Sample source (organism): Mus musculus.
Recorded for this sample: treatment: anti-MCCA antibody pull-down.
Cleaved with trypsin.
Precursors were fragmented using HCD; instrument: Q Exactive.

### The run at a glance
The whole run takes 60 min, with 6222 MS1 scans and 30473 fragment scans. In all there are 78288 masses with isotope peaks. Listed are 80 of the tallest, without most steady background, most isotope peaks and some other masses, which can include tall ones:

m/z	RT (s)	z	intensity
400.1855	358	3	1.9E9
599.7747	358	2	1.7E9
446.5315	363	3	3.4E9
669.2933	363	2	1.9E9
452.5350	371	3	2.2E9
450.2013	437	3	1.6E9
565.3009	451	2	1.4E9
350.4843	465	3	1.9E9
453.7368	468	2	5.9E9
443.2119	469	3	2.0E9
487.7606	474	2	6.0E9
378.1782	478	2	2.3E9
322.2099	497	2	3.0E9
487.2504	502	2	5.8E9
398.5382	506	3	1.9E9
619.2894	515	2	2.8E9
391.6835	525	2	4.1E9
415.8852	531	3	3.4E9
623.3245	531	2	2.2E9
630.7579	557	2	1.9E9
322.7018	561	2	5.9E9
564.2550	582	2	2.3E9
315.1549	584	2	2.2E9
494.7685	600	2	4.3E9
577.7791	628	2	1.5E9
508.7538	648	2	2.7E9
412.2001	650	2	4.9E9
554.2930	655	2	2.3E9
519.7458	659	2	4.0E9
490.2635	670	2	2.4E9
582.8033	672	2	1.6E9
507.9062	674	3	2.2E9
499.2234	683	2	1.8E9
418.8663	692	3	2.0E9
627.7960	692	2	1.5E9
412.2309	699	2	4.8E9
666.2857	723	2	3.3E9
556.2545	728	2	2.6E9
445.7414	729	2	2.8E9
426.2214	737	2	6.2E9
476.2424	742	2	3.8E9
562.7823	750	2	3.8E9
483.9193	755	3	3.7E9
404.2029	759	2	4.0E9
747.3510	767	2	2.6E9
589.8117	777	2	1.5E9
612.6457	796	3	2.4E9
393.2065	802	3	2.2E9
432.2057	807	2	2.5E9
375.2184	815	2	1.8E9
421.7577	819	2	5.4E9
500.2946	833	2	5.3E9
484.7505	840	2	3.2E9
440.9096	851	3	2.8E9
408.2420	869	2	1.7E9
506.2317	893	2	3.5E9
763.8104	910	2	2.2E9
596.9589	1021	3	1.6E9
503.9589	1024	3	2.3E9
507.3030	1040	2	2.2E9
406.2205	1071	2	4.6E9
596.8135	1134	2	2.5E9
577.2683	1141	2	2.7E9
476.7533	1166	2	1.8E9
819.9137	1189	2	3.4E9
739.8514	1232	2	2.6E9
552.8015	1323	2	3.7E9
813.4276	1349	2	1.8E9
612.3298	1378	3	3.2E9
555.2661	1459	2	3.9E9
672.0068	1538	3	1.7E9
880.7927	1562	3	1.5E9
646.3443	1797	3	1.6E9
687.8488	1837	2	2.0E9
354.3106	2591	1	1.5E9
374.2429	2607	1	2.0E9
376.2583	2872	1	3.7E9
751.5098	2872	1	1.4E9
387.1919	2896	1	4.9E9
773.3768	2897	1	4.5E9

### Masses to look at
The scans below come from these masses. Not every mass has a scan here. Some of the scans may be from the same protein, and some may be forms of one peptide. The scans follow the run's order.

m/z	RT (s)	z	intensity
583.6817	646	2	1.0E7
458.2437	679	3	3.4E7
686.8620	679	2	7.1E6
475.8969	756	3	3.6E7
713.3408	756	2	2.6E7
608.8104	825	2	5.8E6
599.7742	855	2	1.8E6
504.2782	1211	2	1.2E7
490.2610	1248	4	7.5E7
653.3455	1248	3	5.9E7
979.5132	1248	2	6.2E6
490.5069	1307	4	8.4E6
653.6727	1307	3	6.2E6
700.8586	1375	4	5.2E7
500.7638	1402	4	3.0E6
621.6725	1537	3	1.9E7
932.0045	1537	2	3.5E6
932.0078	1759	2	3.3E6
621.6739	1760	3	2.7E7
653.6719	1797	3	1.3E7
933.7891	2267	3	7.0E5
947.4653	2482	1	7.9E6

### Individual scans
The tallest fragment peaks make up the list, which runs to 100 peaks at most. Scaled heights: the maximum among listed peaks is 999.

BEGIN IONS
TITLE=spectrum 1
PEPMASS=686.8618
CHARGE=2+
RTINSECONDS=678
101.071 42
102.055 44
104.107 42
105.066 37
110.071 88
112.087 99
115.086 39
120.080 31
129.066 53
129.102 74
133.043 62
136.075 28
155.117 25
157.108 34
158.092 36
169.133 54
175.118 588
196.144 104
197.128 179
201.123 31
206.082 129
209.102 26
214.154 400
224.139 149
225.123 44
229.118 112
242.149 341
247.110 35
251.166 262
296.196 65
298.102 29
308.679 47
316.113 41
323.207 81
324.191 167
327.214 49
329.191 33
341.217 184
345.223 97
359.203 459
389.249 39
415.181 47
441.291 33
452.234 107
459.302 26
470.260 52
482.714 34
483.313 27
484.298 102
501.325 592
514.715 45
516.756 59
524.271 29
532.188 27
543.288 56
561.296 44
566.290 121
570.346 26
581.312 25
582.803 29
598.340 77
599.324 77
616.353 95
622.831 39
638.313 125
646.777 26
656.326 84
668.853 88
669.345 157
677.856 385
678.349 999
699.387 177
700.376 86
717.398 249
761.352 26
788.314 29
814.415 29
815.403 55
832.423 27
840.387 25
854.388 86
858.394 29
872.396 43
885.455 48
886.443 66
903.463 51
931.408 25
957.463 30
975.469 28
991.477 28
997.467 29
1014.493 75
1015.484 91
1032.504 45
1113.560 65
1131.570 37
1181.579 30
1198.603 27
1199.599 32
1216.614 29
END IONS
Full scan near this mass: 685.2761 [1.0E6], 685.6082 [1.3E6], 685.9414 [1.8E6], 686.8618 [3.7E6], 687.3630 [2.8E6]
Match: QLVEADTN[+0.9840]GLRR, probability 0.99
Assignments: 678.35 [precursor-17(2+)]; 501.33 [y4]; 175.12 [y1]; 359.20 [y6(2+)]; 214.15 [a2]; 677.86 [precursor-18(2+)]; 242.15 [b2]; 717.40 [y6]; 341.22 [b3]; 699.39 [y6-18]; 324.19 [b3-17]; 224.14 [b2-18]; 638.31 [b6-18]; 566.29 [y10(2+)]; 229.12 [VE internal]; 452.23 [y8(2+)]; 484.30 [y4-17]; 112.09 [imm. R-17]; 616.35 [y5]; 1015.48 [y9-17]; 854.39 [b8-18]; 700.38 [y6-17]; 656.33 [b6]; 323.21 [b3-18]; 599.32 [y5-17]; 1014.49 [y9-18]; 886.44 [y8-17]; 1113.56 [y10-18]; 516.76 [y9(2+)]; 815.40 [y7-17]; 470.26 [b4]; 903.46 [y8]; 327.21 [GLR internal]; 885.46 [y8-18]; 415.18 [VEAD internal]; 1032.50 [y9]; 225.12 [b2-17]; 102.06 [imm. E]; 872.40 [b8]; 101.07 [a1]; 316.11 [EAD internal]; 622.83 [y11(2+)]; 1131.57 [y10]; 158.09 [y1-17]; 157.11 [y1-18]; 1199.60 [b11+i]; 201.12 [VE-28 internal]; 1181.58 [b11-17]; 298.10 [EAD-18 internal]; 524.27 [b5-17]; 814.42 [y7-18]; 483.31 [y4-18]; 832.42 [y7]; 1198.60 [b11]

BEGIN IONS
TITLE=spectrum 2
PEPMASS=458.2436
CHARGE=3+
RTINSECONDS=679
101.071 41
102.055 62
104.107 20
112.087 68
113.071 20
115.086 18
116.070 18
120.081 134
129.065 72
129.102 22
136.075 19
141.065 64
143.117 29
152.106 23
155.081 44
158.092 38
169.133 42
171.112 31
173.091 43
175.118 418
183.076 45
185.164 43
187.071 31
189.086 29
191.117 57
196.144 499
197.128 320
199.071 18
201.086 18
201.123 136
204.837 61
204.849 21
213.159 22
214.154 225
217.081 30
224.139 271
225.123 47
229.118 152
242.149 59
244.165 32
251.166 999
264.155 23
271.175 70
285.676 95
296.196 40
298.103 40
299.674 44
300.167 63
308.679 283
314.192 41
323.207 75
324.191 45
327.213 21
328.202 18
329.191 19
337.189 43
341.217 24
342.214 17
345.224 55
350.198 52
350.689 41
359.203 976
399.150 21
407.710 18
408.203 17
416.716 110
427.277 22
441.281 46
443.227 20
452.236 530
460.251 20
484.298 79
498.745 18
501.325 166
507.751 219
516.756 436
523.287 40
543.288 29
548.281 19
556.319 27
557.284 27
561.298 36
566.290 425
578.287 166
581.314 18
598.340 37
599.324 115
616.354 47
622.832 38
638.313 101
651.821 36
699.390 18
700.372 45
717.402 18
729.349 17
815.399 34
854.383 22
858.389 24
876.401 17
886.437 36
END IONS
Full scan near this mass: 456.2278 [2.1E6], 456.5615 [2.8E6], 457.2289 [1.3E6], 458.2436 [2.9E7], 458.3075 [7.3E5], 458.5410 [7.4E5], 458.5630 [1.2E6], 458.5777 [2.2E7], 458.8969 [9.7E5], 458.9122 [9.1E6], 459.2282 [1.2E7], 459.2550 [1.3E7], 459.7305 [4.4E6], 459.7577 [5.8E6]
The same neutral mass as scan 1, in a different charge state and at about the same time. Recurring here: that scan's y4, y5, y6, y6(2+), y8(2+), y9(2+), y10(2+) and y11(2+).
Match: QLVEADTN[+0.9840]GLRR, probability 0.99
Assignments: 251.17 [y4(2+)]; 359.20 [y6(2+)]; 452.24 [y8(2+)]; 516.76 [y9(2+)]; 566.29 [y10(2+)]; 175.12 [y1]; 308.68 [y5(2+)]; 224.14 [b2-18]; 214.15 [a2]; 507.75 [y9-18(2+)]; 501.33 [y4]; 229.12 [VE internal]; 201.12 [VE-28 internal]; 599.32 [y5-17]; 416.72 [y7(2+)]; 638.31 [b6-18]; 484.30 [y4-17]; 323.21 [b3-18]; 112.09 [imm. R-17]; 300.17 [y5-17(2+)]; 102.06 [imm. E]; 242.15 [b2]; 350.20 [y6-18(2+)]; 225.12 [b2-17]; 616.35 [y5]; 700.37 [y6-17]; 183.08 [EA-18 internal]; 324.19 [b3-17]; 173.09 [EA-28 internal]; 185.16 [LV-28 internal]; 314.19 [y2-17]; 350.69 [y6-17(2+)]; 101.07 [a1]; 523.29 [b5-18]; 158.09 [y1-17]; 622.83 [y11(2+)]; 886.44 [y8-17]; 815.40 [y7-17]; 187.07 [AD internal]; 171.11 [GL internal]; 217.08 [DT internal]; 143.12 [GL-28 internal]; 189.09 [DT-28 internal]; 557.28 [y10-18(2+)]; 341.22 [b3]; 427.28 [y3-17]; 213.16 [LV internal]; 854.38 [b8-18]; 327.21 [GLR internal]; 443.23 [y8-18(2+)]; 199.07 [DT-18 internal]; 699.39 [y6-18]; 201.09 [EA internal]; 717.40 [y6]; 407.71 [y7-18(2+)]; 408.20 [y7-17(2+)]

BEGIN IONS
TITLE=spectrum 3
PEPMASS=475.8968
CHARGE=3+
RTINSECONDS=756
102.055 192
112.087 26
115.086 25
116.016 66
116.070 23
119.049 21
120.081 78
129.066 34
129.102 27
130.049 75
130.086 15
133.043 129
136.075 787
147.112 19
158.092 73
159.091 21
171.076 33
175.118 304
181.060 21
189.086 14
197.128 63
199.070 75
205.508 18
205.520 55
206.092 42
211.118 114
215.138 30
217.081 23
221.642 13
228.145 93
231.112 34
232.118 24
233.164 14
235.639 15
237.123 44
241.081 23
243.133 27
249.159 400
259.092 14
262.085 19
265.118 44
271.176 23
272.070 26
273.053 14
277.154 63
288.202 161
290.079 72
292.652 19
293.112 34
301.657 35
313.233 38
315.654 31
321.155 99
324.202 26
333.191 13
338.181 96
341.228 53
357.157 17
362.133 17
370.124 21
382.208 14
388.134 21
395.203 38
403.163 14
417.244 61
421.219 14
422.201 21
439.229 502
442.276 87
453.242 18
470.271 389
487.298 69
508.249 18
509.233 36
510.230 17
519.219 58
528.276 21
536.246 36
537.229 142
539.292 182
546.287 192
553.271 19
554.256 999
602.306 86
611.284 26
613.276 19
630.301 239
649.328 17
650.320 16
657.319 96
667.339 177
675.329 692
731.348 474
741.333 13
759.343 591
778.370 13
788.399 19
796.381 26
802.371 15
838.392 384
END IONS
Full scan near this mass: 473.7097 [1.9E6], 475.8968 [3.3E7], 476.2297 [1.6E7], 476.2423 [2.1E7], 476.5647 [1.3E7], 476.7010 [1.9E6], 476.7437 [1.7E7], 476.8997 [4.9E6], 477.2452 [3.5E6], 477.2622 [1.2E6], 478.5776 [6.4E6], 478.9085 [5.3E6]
Match: ARLEC[+57.0215]EIDTYR, probability 0.99
Assignments: 554.26 [y4]; 136.08 [imm. Y]; 759.34 [b6]; 439.23 [y3]; 731.35 [a6]; 470.27 [b4]; 175.12 [y1]; 630.30 [b5]; 102.06 [imm. E]; 667.34 [y5]; 537.23 [y4-17]; 133.04 [imm. C(cam)]; 211.12 [b2-17]; 321.16 [y2-17]; 338.18 [y2]; 228.15 [b2]; 442.28 [a4]; 602.31 [a5]; 199.07 [DT-18 internal]; 158.09 [y1-17]; 290.08 [EC[+57.0215] internal]; 341.23 [b3]; 237.12 [TY-28 internal]; 265.12 [TY internal]; 313.23 [a3]; 536.25 [y4-18]; 315.65 [b5(2+)]; 215.14 [LE-28 internal]; 243.13 [LE internal]; 324.20 [b3-17]; 272.07 [EC[+57.0215]-18 internal]; 112.09 [imm. R-17]; 796.38 [y6]; 217.08 [DT internal]; 422.20 [y3-17]; 262.09 [EC[+57.0215]-28 internal]; 613.28 [b5-17]; 453.24 [b4-17]; 649.33 [y5-18]; 235.64 [b4(2+)]; 421.22 [y3-18]; 403.16 [LEC[+57.0215] internal]; 189.09 [DT-28 internal]; 778.37 [y6-18]; 741.33 [b6-18]

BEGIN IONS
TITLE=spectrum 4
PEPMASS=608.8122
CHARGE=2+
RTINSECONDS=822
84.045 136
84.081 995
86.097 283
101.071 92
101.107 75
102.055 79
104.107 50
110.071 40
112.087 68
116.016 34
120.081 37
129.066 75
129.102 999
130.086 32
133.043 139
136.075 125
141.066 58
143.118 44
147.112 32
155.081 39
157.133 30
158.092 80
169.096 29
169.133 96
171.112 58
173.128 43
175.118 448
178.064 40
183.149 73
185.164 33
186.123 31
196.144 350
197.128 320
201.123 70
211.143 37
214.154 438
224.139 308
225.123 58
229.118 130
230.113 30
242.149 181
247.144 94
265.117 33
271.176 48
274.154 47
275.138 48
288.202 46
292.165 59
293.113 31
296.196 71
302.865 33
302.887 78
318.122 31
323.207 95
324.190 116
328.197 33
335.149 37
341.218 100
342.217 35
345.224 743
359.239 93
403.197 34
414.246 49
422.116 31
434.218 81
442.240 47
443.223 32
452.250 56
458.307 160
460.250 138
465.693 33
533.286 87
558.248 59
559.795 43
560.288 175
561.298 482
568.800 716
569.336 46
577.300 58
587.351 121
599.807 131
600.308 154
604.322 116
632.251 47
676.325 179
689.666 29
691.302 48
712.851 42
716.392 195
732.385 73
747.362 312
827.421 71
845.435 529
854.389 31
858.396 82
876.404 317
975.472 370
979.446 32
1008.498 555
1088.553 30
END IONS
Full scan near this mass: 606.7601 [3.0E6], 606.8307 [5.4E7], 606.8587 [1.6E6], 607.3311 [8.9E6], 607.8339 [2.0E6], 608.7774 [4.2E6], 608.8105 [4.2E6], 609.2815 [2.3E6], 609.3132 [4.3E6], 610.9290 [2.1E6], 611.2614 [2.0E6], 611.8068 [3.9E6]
Compared with scan 2, the neutral mass is about 156.10 Da lighter. Shared peaks include that scan's b2, b3 and y1. Moved by the same mass: scan 2's y4 to 345.22 (y3 here), y5 to 460.25 (y4 here), y6 to 561.30 (y5 here).
Match: QLVEADTN[+0.9840]GLR, probability 0.99
Assignments: 345.22 [y3]; 561.30 [y5]; 175.12 [y1]; 214.15 [a2]; 975.47 [y9]; 876.40 [y8]; 747.36 [y7]; 224.14 [b2-18]; 86.10 [imm. L/I]; 242.15 [b2]; 676.33 [y6]; 600.31 [precursor-18(2+)+i]; 460.25 [y4]; 84.05 [imm. E-18]; 599.81 [precursor-18(2+)]; 324.19 [b3-17]; 341.22 [b3]; 323.21 [b3-18]; 101.07 [a1]; 858.40 [y8-18]; 158.09 [y1-17]; 102.06 [imm. E]; 112.09 [imm. R-17]; 225.12 [b2-17]; 452.25 [b4-18]; 271.18 [y2-17]; 442.24 [y4-18]; 288.20 [y2]; 328.20 [y3-17]; 443.22 [y4-17]; 854.39 [b8-18]; 1088.55 [y10]

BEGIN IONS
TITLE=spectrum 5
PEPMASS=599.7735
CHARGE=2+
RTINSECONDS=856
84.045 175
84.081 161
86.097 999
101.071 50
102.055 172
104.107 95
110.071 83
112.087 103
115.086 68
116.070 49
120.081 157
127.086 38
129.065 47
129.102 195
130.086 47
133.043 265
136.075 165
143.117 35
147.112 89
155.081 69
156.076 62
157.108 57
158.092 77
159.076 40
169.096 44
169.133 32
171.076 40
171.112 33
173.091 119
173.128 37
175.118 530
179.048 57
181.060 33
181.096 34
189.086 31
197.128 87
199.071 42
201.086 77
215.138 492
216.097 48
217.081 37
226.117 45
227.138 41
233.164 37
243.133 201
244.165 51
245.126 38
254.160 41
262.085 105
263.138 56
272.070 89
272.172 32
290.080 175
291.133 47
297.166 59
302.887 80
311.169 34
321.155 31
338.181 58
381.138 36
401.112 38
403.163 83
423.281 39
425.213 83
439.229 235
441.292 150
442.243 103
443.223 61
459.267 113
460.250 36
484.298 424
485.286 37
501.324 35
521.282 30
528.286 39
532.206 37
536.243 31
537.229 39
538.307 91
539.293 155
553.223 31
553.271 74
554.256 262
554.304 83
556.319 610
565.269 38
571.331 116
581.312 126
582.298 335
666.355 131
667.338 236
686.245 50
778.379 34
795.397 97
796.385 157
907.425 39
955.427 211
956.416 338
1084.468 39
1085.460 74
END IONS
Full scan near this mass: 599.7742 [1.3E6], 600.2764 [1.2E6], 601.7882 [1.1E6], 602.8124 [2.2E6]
Against scan 3, the neutral mass is about 227.14 Da lighter. Shared peaks include scan 3's y1, y2, y3, y4, y5 and y6. Moved by the same mass: scan 3's b4 to 243.13 (b2 here), b5 to 403.16 (b3 here), b6 to 532.21 (b4 here).
Match: LEC[+57.0215]EIDTYR, probability 0.99
Assignments: 86.10 [imm. L/I]; 175.12 [y1]; 215.14 [a2]; 956.42 [y7]; 133.04 [imm. C(cam)]; 554.26 [y4]; 667.34 [y5]; 439.23 [y3]; 243.13 [b2]; 84.05 [imm. E-18]; 102.06 [imm. E]; 136.08 [imm. Y]; 796.39 [y6]; 112.09 [imm. R-17]; 403.16 [b3]; 158.09 [y1-17]; 1085.46 [y8]; 338.18 [y2]; 157.11 [y1-18]; 537.23 [y4-17]; 532.21 [b4]; 778.38 [y6-18]; 321.16 [y2-17]; 536.24 [y4-18]

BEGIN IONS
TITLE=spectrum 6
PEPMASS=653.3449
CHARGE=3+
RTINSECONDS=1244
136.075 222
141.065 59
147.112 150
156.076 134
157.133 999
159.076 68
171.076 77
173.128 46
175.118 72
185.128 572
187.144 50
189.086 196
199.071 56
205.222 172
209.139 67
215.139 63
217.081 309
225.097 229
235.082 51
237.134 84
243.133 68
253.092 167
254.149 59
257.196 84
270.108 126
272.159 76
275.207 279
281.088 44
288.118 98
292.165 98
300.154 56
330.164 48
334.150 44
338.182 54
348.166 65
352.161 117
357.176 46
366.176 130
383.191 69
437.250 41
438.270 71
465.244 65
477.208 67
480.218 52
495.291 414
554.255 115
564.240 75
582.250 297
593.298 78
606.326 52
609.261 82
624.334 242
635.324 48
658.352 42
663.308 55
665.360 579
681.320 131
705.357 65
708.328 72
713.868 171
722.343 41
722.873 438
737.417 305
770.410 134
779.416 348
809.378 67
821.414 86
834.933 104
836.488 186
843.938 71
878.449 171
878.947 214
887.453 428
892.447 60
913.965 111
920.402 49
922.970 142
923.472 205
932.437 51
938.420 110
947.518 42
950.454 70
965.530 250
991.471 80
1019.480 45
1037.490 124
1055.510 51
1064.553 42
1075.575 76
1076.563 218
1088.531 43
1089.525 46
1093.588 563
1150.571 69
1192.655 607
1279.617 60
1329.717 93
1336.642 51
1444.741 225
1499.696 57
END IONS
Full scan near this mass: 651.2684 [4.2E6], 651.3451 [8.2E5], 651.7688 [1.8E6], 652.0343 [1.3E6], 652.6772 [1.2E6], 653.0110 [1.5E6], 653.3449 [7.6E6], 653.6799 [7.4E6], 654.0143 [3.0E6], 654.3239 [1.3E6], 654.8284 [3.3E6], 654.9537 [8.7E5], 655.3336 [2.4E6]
Match: LASELDHVQEVLEGYKK, probability 0.99
Assignments: 157.13 [a2]; 1192.66 [y10]; 665.36 [y11(2+)]; 185.13 [b2]; 1093.59 [y9]; 722.87 [y12(2+)]; 887.45 [y15(2+)]; 495.29 [y4]; 779.42 [y13(2+)]; 217.08 [SE internal]; 737.42 [y6]; 275.21 [y2]; 965.53 [y8]; 624.33 [y5]; 225.10 [DH-28 internal]; 1444.74 [y12]; 136.08 [imm. Y]; 1076.56 [y9-17]; 878.95 [y15-17(2+)]; 923.47 [y16(2+)+i]; 189.09 [SE-28 internal]; 836.49 [y7]; 713.87 [y12-18(2+)]; 878.45 [y15-18(2+)]; 253.09 [DH internal]; 147.11 [y1]; 922.97 [y16(2+)]; 770.41 [y13-18(2+)]; 366.18 [LDH internal]; 270.11 [ASE-18 internal]; 352.16 [DHV internal]; 913.97 [y16-18(2+)]; 834.93 [y14-18(2+)]; 288.12 [ASE internal]; 292.17 [YK internal]; 1329.72 [y11]; 237.13 [HV internal]; 257.20 [y2-18]; 1075.58 [y9-18]; 272.16 [b3]; 438.27 [y3]; 843.94 [y14(2+)]; 383.19 [b4-18]; 159.08 [AS internal]; 243.13 [EL internal]; 209.14 [HV-28 internal]; 465.24 [LDHV internal]; 215.14 [EL-28 internal]; 254.15 [b3-18]; 141.07 [AS-18 internal]; 199.07 [SE-18 internal]; 300.15 [LEG internal]; 606.33 [y5-18]; 480.22 [DHVQ internal]; 330.16 [SEL internal]; 357.18 [VQE internal]; 947.52 [y8-18]

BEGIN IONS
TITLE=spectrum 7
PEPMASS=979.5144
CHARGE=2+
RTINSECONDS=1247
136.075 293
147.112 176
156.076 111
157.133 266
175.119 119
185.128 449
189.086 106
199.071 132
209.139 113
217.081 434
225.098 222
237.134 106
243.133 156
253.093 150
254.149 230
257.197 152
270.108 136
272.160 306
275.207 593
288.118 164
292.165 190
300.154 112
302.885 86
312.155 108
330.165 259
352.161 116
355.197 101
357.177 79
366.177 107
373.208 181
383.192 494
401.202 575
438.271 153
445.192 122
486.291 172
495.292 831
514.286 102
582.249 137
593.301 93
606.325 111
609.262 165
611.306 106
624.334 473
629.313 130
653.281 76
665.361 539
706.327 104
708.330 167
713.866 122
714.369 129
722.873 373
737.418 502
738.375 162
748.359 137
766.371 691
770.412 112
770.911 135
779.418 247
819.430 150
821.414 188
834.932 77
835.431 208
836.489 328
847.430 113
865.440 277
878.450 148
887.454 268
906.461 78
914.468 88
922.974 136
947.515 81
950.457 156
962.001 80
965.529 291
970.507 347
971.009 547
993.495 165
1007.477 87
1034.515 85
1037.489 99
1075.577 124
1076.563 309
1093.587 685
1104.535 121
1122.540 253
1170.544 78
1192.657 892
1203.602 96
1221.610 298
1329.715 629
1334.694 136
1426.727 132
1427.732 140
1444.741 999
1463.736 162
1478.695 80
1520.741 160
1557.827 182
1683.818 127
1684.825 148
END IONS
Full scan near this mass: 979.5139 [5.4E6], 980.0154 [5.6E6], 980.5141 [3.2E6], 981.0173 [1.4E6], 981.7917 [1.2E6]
Same neutral mass as scan 6, at another charge and at about the same time. The peaks in common include that scan's y10, y11, y11(2+), y12, y12(2+), y13(2+), y15(2+) and y16(2+).
Match: LASELDHVQEVLEGYKK, probability 0.99
Assignments: 1444.74 [y12]; 1192.66 [y10]; 495.29 [y4]; 766.37 [b7]; 1093.59 [y9]; 1329.72 [y11]; 275.21 [y2]; 401.20 [b4]; 971.01 [precursor-17(2+)]; 665.36 [y11(2+)]; 737.42 [y6]; 383.19 [b4-18]; 624.33 [y5]; 185.13 [b2]; 217.08 [SE internal]; 722.87 [y12(2+)]; 970.51 [precursor-18(2+)]; 836.49 [y7]; 1076.56 [y9-17]; 272.16 [b3]; 1221.61 [b11]; 136.08 [imm. Y]; 965.53 [y8]; 865.44 [b8]; 887.45 [y15(2+)]; 157.13 [a2]; 330.17 [SEL internal]; 1122.54 [b10]; 779.42 [y13(2+)]; 254.15 [b3-18]; 225.10 [DH-28 internal]; 835.43 [y14-17(2+)]; 292.17 [YK internal]; 1557.83 [y13]; 373.21 [a4]; 147.11 [y1]; 486.29 [a5]; 993.50 [b9]; 288.12 [ASE internal]; 1463.74 [b13]; 738.38 [a7]; 243.13 [EL internal]; 438.27 [y3]; 257.20 [y2-18]; 253.09 [DH internal]; 878.45 [y15-18(2+)]; 1684.83 [b15+i]; 1427.73 [y12-18+i]; 748.36 [b7-18]; 922.97 [y16(2+)]; 270.11 [ASE-18 internal]; 1334.69 [b12]; 770.91 [y13-18(2+)+i]; 199.07 [SE-18 internal]; 1426.73 [y12-18]; 629.31 [b6]; 714.37 [y12-18(2+)+i]; 1683.82 [b15]; 1075.58 [y9-18]; 713.87 [y12-18(2+)]; 445.19 [SELD internal]; 1104.54 [b10-18]; 352.16 [DHV internal]; 847.43 [b8-18]; 209.14 [HV-28 internal]; 770.41 [y13-18(2+)]; 300.15 [LEG internal]; 606.33 [y5-18]; 312.16 [SEL-18 internal]; 366.18 [LDH internal]; 189.09 [SE-28 internal]; 237.13 [HV internal]; 611.31 [b11(2+)]; 514.29 [b5]; 1203.60 [b11-18]; 947.52 [y8-18]; 357.18 [VQE internal]; 906.46 [b16(2+)]; 834.93 [y14-18(2+)]

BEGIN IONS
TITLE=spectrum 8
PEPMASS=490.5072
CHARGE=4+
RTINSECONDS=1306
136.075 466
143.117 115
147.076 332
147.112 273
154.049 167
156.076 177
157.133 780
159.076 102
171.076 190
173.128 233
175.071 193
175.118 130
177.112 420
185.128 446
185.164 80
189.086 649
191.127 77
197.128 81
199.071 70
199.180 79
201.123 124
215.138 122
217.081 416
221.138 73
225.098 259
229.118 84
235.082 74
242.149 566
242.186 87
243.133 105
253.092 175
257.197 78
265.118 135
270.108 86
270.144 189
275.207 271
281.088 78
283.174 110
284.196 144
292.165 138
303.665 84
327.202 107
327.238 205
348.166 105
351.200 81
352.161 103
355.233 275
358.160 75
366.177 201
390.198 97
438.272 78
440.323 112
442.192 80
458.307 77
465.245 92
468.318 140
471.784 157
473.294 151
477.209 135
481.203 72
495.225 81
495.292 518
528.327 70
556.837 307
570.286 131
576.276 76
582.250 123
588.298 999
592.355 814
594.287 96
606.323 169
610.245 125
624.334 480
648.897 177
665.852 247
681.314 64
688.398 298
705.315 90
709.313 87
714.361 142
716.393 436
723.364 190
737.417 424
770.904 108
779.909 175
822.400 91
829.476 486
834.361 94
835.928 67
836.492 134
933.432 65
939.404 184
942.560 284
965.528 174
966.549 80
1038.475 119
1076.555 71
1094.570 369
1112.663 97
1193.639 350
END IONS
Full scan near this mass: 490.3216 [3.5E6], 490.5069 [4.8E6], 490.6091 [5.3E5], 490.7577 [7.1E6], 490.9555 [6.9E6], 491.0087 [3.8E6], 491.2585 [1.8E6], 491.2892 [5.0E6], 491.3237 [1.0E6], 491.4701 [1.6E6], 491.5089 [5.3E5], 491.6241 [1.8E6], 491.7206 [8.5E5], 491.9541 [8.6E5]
Compared with scan 7, this peptide measures about 0.99 Da heavier. Recurring here: scan 7's y1, y2, y3, y4, y5, y6, y7 and y8. Shifted by that mass, divided by the ion's charge: that scan's y9 to 1094.57, y10 to 1193.64, y11(2+) to 665.85, y12(2+) to 723.36, y13(2+) to 779.91.
Match: LASELDHVQ[+0.9840]EVLEGYKK, probability 0.99
Assignments: 157.13 [a2]; 495.29 [y4]; 624.33 [y5]; 136.08 [imm. Y]; 185.13 [b2]; 737.42 [y6]; 1094.57 [y9]; 1193.64 [y10]; 147.11 [y1]; 275.21 [y2]; 665.85 [y11(2+)]; 366.18 [LDH internal]; 723.36 [y12(2+)]; 779.91 [y13(2+)]; 965.53 [y8]; 606.32 [y5-18]; 714.36 [y12-18(2+)]; 836.49 [y7]; 770.90 [y13-18(2+)]; 352.16 [DHV internal]; 465.25 [LDHV internal]; 303.67 [y5-18(2+)]; 438.27 [y3]; 257.20 [y2-18]; 358.16 [ELD internal]; 481.20 [DHVQ[+0.9840] internal]; 1076.56 [y9-18]

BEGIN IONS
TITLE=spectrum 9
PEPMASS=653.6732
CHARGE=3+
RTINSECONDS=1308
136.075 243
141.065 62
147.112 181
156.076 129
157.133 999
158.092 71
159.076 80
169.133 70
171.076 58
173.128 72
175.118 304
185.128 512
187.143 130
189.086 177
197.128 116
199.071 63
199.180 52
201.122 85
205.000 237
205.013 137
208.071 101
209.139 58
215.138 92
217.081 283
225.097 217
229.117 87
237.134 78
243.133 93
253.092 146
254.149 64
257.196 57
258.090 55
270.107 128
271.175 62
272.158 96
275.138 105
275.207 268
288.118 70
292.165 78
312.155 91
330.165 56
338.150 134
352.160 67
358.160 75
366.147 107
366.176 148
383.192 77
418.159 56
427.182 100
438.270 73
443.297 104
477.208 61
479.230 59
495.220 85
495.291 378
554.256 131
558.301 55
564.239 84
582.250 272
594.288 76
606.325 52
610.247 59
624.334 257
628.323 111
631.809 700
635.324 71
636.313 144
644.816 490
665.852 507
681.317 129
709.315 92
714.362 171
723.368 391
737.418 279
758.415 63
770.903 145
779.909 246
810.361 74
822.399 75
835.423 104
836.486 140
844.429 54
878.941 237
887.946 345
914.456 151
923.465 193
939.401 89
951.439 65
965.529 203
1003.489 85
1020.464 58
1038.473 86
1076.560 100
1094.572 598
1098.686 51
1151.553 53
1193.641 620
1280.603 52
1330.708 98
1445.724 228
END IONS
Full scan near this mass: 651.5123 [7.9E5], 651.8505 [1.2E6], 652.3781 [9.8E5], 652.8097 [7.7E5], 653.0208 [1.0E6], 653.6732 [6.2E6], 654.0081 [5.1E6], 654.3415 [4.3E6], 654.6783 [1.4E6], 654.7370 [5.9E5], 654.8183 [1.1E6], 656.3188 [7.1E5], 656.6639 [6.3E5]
Same neutral mass as scan 8, at another charge and at about the same time. Recurring here: scan 8's y6, y7, y8, y9, y10, y11(2+), y12(2+) and y13(2+).
Match: LASELDHVQ[+0.9840]EVLEGYKK, probability 0.99
Assignments: 157.13 [a2]; 1193.64 [y10]; 1094.57 [y9]; 185.13 [b2]; 665.85 [y11(2+)]; 723.37 [y12(2+)]; 495.29 [y4]; 887.95 [y15(2+)]; 217.08 [SE internal]; 737.42 [y6]; 275.21 [y2]; 624.33 [y5]; 779.91 [y13(2+)]; 136.08 [imm. Y]; 878.94 [y15-18(2+)]; 1445.72 [y12]; 225.10 [DH-28 internal]; 965.53 [y8]; 923.47 [y16(2+)]; 147.11 [y1]; 189.09 [SE-28 internal]; 714.36 [y12-18(2+)]; 914.46 [y16-18(2+)]; 366.18 [LDH internal]; 253.09 [DH internal]; 770.90 [y13-18(2+)]; 836.49 [y7]; 270.11 [ASE-18 internal]; 835.42 [y14-18(2+)]; 1076.56 [y9-18]; 1330.71 [y11]; 272.16 [b3]; 243.13 [EL internal]; 215.14 [EL-28 internal]; 312.16 [SEL-18 internal]; 229.12 [LD internal]; 201.12 [LD-28 internal]; 495.22 [ELDH internal]; 159.08 [AS internal]; 237.13 [HV internal]; 292.17 [YK internal]; 383.19 [b4-18]; 358.16 [ELD internal]; 438.27 [y3]; 288.12 [ASE internal]; 352.16 [DHV internal]; 254.15 [b3-18]; 199.07 [SE-18 internal]; 141.07 [AS-18 internal]; 209.14 [HV-28 internal]; 257.20 [y2-18]; 330.17 [SEL internal]; 844.43 [y14(2+)]; 606.33 [y5-18]

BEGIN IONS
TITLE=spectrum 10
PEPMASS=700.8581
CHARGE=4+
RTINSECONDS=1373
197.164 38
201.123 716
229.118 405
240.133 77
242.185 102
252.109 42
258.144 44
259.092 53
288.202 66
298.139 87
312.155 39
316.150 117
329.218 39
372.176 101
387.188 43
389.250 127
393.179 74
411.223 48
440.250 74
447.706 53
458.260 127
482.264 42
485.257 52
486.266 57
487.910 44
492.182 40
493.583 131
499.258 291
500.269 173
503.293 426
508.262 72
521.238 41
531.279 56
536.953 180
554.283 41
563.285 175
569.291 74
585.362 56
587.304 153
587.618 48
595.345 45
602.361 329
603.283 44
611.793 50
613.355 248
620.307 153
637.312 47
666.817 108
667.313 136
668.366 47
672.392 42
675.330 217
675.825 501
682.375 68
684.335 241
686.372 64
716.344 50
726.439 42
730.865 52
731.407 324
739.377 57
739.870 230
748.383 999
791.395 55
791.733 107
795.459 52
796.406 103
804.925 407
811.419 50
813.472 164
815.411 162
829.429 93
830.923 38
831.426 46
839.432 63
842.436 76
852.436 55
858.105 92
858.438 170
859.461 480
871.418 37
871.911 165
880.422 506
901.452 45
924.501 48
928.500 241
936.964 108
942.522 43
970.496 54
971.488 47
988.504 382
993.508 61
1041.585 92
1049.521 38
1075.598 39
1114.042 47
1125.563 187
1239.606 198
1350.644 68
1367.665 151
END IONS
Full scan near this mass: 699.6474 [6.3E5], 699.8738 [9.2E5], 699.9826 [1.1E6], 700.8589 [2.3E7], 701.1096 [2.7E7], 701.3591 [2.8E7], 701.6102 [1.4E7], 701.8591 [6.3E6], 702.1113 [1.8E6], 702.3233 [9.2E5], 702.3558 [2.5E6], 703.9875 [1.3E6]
Match: VESLKEELIC[+47.9847]LKQNHEQEVNTLR, probability 0.45; alternatively VESLKEELLC[+47.9847]LKQNHEQEVNTLR, probability 0.45
Leucine and isoleucine cannot be told apart here.
Assignments (first sequence): 748.38 [y12(2+)]; 201.12 [a2]; 880.42 [y14(2+)]; 675.83 [y11-17(2+)]; 859.46 [y7]; 503.29 [y4]; 804.93 [y13(2+)]; 229.12 [b2]; 988.50 [y8]; 602.36 [y5]; 731.41 [y6]; 499.26 [y12(3+)]; 684.34 [y11(2+)]; 928.50 [b8]; 739.87 [y12-17(2+)]; 675.33 [y11-18(2+)]; 1239.61 [y10]; 1125.56 [y9]; 536.95 [y13(3+)]; 563.29 [y9(2+)]; 500.27 [LKEE internal]; 858.44 [y21(3+)+i]; 871.91 [y14-17(2+)]; 815.41 [b7]; 620.31 [y10(2+)]; 1367.67 [y11]; 458.26 [ESLK internal]; 389.25 [y3]; 316.15 [b3]; 936.96 [y15(2+)]; 791.73 [y19(3+)+i]; 796.41 [y13-17(2+)]; 242.19 [LK internal]; 372.18 [EEL internal]; 829.43 [b14-18(2+)]; 858.11 [y21(3+)]; 1041.59 [b9]; 298.14 [b3-18]; 240.13 [KE-18 internal]; 842.44 [y7-17]; 393.18 [C[+47.9847]LK internal]; 508.26 [KQNH internal]; 1350.64 [y11-17]; 288.20 [y2]; 686.37 [b6]; 993.51 [y16(2+)]; 486.27 [y4-17]; 739.38 [y12-18(2+)]; 791.40 [y19(3+)]; 970.50 [y8-18]; 259.09 [EE internal]; 485.26 [EELI internal]; 611.79 [y10-17(2+)]; 411.22 [b4-18]; 1114.04 [y18-17(2+)]; 971.49 [b16(2+)]; 668.37 [b6-18]; 258.14 [KE internal]; 387.19 [KEE internal]; 252.11 [NH internal]; 521.24 [C[+47.9847]LKQ internal]; 554.28 [y9-18(2+)]; 329.22 [SLK internal]; 1049.52 [y17-17(2+)]; 871.42 [y14-18(2+)]

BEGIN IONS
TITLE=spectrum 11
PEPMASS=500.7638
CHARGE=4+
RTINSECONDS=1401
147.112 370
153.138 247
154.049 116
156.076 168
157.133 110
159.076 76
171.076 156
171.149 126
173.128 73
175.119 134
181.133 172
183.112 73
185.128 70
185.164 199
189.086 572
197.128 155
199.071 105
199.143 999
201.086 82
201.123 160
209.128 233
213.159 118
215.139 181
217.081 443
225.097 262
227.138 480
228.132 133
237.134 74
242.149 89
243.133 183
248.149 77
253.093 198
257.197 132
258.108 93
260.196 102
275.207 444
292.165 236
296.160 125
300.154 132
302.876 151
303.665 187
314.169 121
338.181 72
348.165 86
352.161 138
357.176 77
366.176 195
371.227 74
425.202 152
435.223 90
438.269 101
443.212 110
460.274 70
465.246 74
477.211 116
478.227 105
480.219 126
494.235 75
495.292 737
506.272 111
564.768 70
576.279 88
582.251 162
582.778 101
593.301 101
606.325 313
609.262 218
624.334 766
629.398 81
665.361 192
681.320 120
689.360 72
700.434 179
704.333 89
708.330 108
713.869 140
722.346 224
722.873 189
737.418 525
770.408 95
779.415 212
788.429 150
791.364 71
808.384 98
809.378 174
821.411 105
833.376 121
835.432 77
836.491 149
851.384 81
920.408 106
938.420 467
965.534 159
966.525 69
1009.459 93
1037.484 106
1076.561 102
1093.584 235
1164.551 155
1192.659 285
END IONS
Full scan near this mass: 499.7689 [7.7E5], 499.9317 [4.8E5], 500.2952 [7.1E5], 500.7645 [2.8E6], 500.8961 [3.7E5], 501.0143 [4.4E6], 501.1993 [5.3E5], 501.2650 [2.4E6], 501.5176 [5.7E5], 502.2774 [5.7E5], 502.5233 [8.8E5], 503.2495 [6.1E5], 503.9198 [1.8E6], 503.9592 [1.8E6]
Compared with scan 7, this peptide measures about 42.01 Da heavier. The peaks in common include that scan's y6, y7, y8, y9, y10, y11(2+), y12(2+) and y13(2+). Moved by the same mass: scan 7's b2 to 227.14, b3 to 314.17, b4 to 443.21, b7 to 808.38, b10 to 1164.55.
Match: [+42.0106]-LASELDHVQEVLEGYKK, probability 0.75
Assignments: 199.14 [a2]; 624.33 [y5]; 495.29 [y4]; 189.09 [SE-28 internal]; 737.42 [y6]; 227.14 [b2]; 275.21 [y2]; 217.08 [SE internal]; 147.11 [y1]; 606.33 [y5-18]; 1192.66 [y10]; 225.10 [DH-28 internal]; 292.17 [YK internal]; 1093.58 [y9]; 209.13 [b2-18]; 779.42 [y13(2+)]; 185.16 [VL-28 internal]; 253.09 [DH internal]; 366.18 [LDH internal]; 665.36 [y11(2+)]; 722.87 [y12(2+)]; 303.67 [y5-18(2+)]; 243.13 [EL internal]; 215.14 [EL-28 internal]; 965.53 [y8]; 1164.55 [b10]; 425.20 [b4-18]; 836.49 [y7]; 713.87 [y12-18(2+)]; 352.16 [DHV internal]; 228.13 [VQ internal]; 257.20 [y2-18]; 300.15 [LEG internal]; 480.22 [DHVQ internal]; 296.16 [b3-18]; 314.17 [b3]; 213.16 [VL internal]; 443.21 [b4]; 199.07 [SE-18 internal]; 478.23 [EGYK internal]; 1076.56 [y9-17]; 582.78 [b10(2+)]; 438.27 [y3]; 808.38 [b7]; 770.41 [y13-18(2+)]; 258.11 [QE internal]; 248.15 [y4(2+)]; 357.18 [VQE internal]; 159.08 [AS internal]; 494.24 [HVQE internal]; 465.25 [LDHV internal]; 237.13 [HV internal]

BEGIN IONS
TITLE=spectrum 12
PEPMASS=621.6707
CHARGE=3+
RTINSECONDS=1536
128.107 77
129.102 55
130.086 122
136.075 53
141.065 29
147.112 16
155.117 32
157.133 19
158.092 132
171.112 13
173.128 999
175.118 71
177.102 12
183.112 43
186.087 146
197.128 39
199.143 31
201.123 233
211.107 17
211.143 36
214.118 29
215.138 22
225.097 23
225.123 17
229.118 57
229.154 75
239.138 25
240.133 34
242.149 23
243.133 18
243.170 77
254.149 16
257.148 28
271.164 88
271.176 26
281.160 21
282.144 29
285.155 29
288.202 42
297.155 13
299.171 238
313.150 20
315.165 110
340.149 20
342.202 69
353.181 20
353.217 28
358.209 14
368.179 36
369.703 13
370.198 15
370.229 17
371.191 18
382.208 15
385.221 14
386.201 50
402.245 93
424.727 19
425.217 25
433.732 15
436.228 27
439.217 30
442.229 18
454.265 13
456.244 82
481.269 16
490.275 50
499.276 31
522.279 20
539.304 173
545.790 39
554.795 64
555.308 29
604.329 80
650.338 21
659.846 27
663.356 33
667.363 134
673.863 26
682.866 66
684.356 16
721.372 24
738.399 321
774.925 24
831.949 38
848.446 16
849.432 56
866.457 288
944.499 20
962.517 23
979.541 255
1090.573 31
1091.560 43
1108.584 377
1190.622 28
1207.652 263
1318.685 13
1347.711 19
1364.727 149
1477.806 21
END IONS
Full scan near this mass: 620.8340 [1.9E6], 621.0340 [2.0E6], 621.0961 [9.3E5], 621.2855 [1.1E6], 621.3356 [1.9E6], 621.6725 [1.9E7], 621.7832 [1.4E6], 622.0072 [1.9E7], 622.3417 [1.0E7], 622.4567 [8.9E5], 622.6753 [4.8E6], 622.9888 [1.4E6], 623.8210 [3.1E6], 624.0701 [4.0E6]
Match: TVNALE[+14.0157]IELQAQHNLR, probability 0.90
Assignments: 173.13 [a2]; 1108.58 [y9]; 738.40 [y6]; 866.46 [y7]; 979.54 [y8]; 299.17 [NAL internal]; 201.12 [b2]; 539.30 [y4]; 1364.73 [y11]; 186.09 [NA internal]; 667.36 [y5]; 158.09 [y1-17]; 315.17 [b3]; 402.25 [y3]; 229.15 [LE[+14.0157]-28 internal]; 175.12 [y1]; 682.87 [y11(2+)]; 554.80 [y9(2+)]; 849.43 [y7-17]; 386.20 [b4]; 490.28 [y8(2+)]; 183.11 [b2-18]; 1091.56 [y9-17]; 288.20 [y2]; 545.79 [y9-18(2+)]; 831.95 [y14(2+)]; 499.28 [LE[+14.0157]IE internal]; 1090.57 [y9-18]; 214.12 [VN internal]; 285.16 [VNA internal]; 257.15 [LE[+14.0157] internal]; 673.86 [y11-18(2+)]; 271.18 [y2-17]; 239.14 [LE[+14.0157]-18 internal]; 425.22 [y7-17(2+)]; 721.37 [y6-17]; 774.93 [y13(2+)]; 242.15 [LQ internal]; 962.52 [y8-17]; 215.14 [IE-28 internal]; 650.34 [y5-17]; 1477.81 [y12]; 353.18 [ELQ-18 internal]; 522.28 [y4-17]; 1347.71 [y11-17]; 371.19 [ELQ internal]; 243.13 [IE internal]; 442.23 [NALE[+14.0157] internal]; 225.12 [IE-18 internal]; 433.73 [y7(2+)]; 385.22 [y3-17]; 358.21 [a4]; 369.70 [y6(2+)]; 297.16 [b3-18]

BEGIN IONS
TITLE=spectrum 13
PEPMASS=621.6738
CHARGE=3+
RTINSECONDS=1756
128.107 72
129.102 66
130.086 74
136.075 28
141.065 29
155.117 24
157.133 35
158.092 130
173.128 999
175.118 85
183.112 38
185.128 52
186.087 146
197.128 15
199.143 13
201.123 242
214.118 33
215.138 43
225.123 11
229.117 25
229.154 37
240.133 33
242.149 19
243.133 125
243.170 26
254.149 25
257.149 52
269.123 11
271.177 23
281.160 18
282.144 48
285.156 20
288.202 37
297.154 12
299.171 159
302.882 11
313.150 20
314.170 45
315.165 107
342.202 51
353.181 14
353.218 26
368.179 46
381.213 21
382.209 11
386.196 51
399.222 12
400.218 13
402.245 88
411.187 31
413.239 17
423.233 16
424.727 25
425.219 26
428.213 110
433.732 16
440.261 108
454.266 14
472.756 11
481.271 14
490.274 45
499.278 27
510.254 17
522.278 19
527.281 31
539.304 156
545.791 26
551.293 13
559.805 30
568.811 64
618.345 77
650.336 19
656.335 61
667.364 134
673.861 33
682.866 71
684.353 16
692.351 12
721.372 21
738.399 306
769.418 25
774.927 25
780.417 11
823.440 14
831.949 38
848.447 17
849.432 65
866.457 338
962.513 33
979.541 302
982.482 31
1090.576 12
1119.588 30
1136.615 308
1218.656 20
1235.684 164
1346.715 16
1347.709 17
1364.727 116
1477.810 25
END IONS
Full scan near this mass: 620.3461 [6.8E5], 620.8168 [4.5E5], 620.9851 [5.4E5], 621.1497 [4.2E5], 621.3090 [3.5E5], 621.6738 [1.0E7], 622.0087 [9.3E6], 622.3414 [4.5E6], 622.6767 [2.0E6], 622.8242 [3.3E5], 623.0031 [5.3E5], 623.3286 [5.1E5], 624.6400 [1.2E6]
Same precursor as scan 12, but 4 min later. A modification may sit on another residue here, which would move the fragments between the two sites. Shared peaks include scan 12's y7(2+), y8, y8(2+), y11, y11(2+), y12, y13(2+) and y14(2+).
Match: TVNALEIE[+14.0157]LQAQHNLR, probability 0.80
Assignments: 173.13 [a2]; 866.46 [y7]; 738.40 [y6]; 979.54 [y8]; 201.12 [b2]; 1235.68 [y10]; 299.17 [NAL internal]; 539.30 [y4]; 186.09 [NA internal]; 667.36 [y5]; 158.09 [y1-17]; 243.13 [LE internal]; 1364.73 [y11]; 428.21 [NALE internal]; 315.17 [b3]; 402.25 [y3]; 175.12 [y1]; 618.35 [y10(2+)]; 682.87 [y11(2+)]; 849.43 [y7-17]; 257.15 [IE[+14.0157] internal]; 185.13 [AL internal]; 490.27 [y8(2+)]; 314.17 [ALE internal]; 215.14 [LE-28 internal]; 183.11 [b2-18]; 831.95 [y14(2+)]; 229.15 [IE[+14.0157]-28 internal]; 288.20 [y2]; 157.13 [AL-28 internal]; 214.12 [VN internal]; 673.86 [y11-18(2+)]; 962.51 [y8-17]; 499.28 [LEIE[+14.0157] internal]; 425.22 [y7-17(2+)]; 1477.81 [y12]; 774.93 [y13(2+)]; 271.18 [y2-17]; 721.37 [y6-17]; 285.16 [VNA internal]; 1218.66 [y10-17]; 242.15 [LQ internal]; 522.28 [y4-17]; 650.34 [y5-17]; 1347.71 [y11-17]; 1346.72 [y11-18]; 433.73 [y7(2+)]; 481.27 [b5-18]; 823.44 [y14-17(2+)]; 297.15 [b3-18]; 225.12 [LE-18 internal]

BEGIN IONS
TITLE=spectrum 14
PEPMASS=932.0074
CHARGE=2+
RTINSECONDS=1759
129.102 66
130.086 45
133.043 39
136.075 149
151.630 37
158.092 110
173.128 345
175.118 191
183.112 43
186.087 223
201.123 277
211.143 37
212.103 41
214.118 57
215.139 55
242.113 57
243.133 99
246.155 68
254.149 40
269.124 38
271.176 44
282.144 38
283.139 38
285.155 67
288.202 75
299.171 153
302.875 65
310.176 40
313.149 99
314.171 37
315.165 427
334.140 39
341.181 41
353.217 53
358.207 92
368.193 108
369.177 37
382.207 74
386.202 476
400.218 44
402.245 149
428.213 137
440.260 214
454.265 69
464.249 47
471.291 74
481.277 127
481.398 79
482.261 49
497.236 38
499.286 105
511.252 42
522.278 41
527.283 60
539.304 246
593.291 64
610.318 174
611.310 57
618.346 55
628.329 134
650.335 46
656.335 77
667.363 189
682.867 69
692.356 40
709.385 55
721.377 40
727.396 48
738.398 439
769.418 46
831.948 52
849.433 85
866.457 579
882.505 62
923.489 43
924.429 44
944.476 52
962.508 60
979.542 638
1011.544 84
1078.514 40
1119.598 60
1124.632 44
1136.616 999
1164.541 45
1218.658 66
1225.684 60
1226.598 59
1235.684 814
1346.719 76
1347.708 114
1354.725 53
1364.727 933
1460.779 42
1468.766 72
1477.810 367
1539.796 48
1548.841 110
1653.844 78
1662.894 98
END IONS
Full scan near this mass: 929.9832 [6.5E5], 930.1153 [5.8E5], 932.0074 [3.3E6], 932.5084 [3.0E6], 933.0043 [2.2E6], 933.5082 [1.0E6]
The same neutral mass as scan 12, in a different charge state, but 4 min later. A modification may sit on another residue here, which would move the fragments between the two sites. The peaks in common include that scan's y5, y6, y7, y8, y11, y11(2+), y12 and y14(2+).
Match: TVNALEIE[+14.0157]LQAQHNLR, probability 0.85
Assignments: 1364.73 [y11]; 1235.68 [y10]; 979.54 [y8]; 866.46 [y7]; 386.20 [b4]; 738.40 [y6]; 315.17 [b3]; 1477.81 [y12]; 173.13 [a2]; 201.12 [b2]; 539.30 [y4]; 186.09 [NA internal]; 175.12 [y1]; 667.36 [y5]; 610.32 [b6-18]; 299.17 [NAL internal]; 402.25 [y3]; 428.21 [NALE internal]; 628.33 [b6]; 481.28 [b5-18]; 1347.71 [y11-17]; 1548.84 [y13]; 158.09 [y1-17]; 368.19 [b4-18]; 499.29 [b5]; 243.13 [LE internal]; 1662.89 [y14]; 358.21 [a4]; 849.43 [y7-17]; 1346.72 [y11-18]; 288.20 [y2]; 471.29 [a5]; 682.87 [y11(2+)]; 285.16 [VNA internal]; 1218.66 [y10-17]; 962.51 [y8-17]; 214.12 [VN internal]; 215.14 [LE-28 internal]; 618.35 [y10(2+)]; 831.95 [y14(2+)]; 482.26 [b5-17]; 650.34 [y5-17]; 271.18 [y2-17]; 923.49 [precursor-17(2+)]; 183.11 [b2-18]; 1460.78 [y12-17]; 522.28 [y4-17]; 721.38 [y6-17]; 314.17 [ALE internal]; 369.18 [b4-17]

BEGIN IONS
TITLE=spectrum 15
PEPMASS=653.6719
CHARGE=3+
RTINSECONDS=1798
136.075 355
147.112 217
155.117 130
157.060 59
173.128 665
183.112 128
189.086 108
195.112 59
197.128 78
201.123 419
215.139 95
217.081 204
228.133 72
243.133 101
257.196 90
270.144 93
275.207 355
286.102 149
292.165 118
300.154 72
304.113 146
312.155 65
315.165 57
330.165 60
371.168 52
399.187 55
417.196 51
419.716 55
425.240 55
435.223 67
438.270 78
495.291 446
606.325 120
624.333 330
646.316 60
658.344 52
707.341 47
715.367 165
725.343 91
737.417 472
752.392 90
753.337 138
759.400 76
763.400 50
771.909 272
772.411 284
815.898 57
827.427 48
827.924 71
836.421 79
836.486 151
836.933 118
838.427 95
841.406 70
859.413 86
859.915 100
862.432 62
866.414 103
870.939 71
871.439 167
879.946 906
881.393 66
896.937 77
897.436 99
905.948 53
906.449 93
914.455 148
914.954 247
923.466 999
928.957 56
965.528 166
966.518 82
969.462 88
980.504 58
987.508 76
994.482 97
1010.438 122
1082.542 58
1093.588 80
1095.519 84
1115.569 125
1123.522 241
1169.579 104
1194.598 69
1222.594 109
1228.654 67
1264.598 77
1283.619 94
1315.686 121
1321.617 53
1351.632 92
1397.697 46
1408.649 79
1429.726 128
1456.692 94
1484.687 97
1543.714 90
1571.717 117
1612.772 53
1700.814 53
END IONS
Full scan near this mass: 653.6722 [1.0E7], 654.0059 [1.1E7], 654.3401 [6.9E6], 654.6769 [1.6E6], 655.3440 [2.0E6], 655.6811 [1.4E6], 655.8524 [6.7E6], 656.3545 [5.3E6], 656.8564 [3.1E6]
Match: LSAELDHVQ[+0.9840]EVLEGYKK, probability 0.35; alternatively LASELDHVQ[+0.9840]EVLEGYKK, probability 0.05
These differ by one swap of neighbours.
Assignments (first sequence): 923.47 [y16(2+)]; 879.95 [y15(2+)]; 173.13 [a2]; 737.42 [y6]; 495.29 [y4]; 201.12 [b2]; 136.08 [imm. Y]; 275.21 [y2]; 624.33 [y5]; 914.95 [y16-17(2+)]; 1123.52 [b10]; 147.11 [y1]; 871.44 [y15-17(2+)]; 965.53 [y8]; 836.49 [y7]; 914.46 [y16-18(2+)]; 183.11 [b2-18]; 606.33 [y5-18]; 292.17 [YK internal]; 1222.59 [b11]; 243.13 [EL internal]; 994.48 [b9]; 215.14 [EL-28 internal]; 257.20 [y2-18]; 438.27 [y3]; 300.15 [LEG internal]; 870.94 [y15-18(2+)]; 1194.60 [a11]

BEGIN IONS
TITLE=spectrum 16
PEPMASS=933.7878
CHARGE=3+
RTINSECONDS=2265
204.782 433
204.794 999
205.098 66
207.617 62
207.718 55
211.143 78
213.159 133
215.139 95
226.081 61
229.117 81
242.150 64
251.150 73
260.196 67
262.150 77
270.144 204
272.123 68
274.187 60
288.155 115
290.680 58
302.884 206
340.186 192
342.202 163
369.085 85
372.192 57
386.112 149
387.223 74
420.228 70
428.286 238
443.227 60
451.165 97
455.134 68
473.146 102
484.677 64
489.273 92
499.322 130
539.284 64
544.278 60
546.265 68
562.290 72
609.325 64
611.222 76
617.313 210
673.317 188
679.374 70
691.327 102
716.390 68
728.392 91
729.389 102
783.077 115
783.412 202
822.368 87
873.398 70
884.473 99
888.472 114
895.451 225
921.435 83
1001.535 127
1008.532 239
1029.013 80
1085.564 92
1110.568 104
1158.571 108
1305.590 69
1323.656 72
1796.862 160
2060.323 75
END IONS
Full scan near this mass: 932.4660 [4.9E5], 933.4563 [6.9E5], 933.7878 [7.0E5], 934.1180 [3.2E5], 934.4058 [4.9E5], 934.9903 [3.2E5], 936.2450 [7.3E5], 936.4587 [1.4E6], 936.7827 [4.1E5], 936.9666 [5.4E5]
Match: unidentified

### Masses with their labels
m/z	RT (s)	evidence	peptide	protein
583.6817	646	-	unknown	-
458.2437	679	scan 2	QLVEADTN[+0.9840]GLRR	Krt32 (or a close relative), a contaminant
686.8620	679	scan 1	QLVEADTN[+0.9840]GLRR	Krt32 (or a close relative), a contaminant
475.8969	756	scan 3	ARLEC[+57.0215]EIDTYR	Krt32 (or a close relative), a contaminant
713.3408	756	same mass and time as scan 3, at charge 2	ARLEC[+57.0215]EIDTYR	Krt32 (or a close relative), a contaminant
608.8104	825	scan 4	QLVEADTN[+0.9840]GLR	Krt32 (or a close relative), a contaminant
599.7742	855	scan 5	LEC[+57.0215]EIDTYR	Krt32 (or a close relative), a contaminant
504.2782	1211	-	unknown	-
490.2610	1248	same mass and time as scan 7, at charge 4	LASELDHVQEVLEGYKK	-
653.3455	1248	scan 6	LASELDHVQEVLEGYKK	-
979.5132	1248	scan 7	LASELDHVQEVLEGYKK	-
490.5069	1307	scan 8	LASELDHVQ[+0.9840]EVLEGYKK	-
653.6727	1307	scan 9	LASELDHVQ[+0.9840]EVLEGYKK	-
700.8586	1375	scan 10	VESLKEELIC[+47.9847]LKQNHEQEVNTLR (I or L uncertain)	-
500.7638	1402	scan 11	[+42.0106]-LASELDHVQEVLEGYKK (uncertain)	-
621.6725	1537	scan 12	TVNALE[+14.0157]IELQAQHNLR	-
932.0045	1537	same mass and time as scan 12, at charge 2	TVNALE[+14.0157]IELQAQHNLR	-
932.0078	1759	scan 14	TVNALEIE[+14.0157]LQAQHNLR	-
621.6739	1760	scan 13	TVNALEIE[+14.0157]LQAQHNLR (uncertain)	-
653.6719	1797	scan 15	LSAELDHVQ[+0.9840]EVLEGYKK (only a guess)	-
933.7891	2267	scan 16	unknown	-
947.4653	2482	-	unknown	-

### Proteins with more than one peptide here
- Scans 1, 2, 3, 4 and 5: 4 peptides of Keratin, type I cuticular Ha2 (Krt32, Q62168), a common contaminant. These scans cover residues 152-163 and 346-356 of its 407 residues.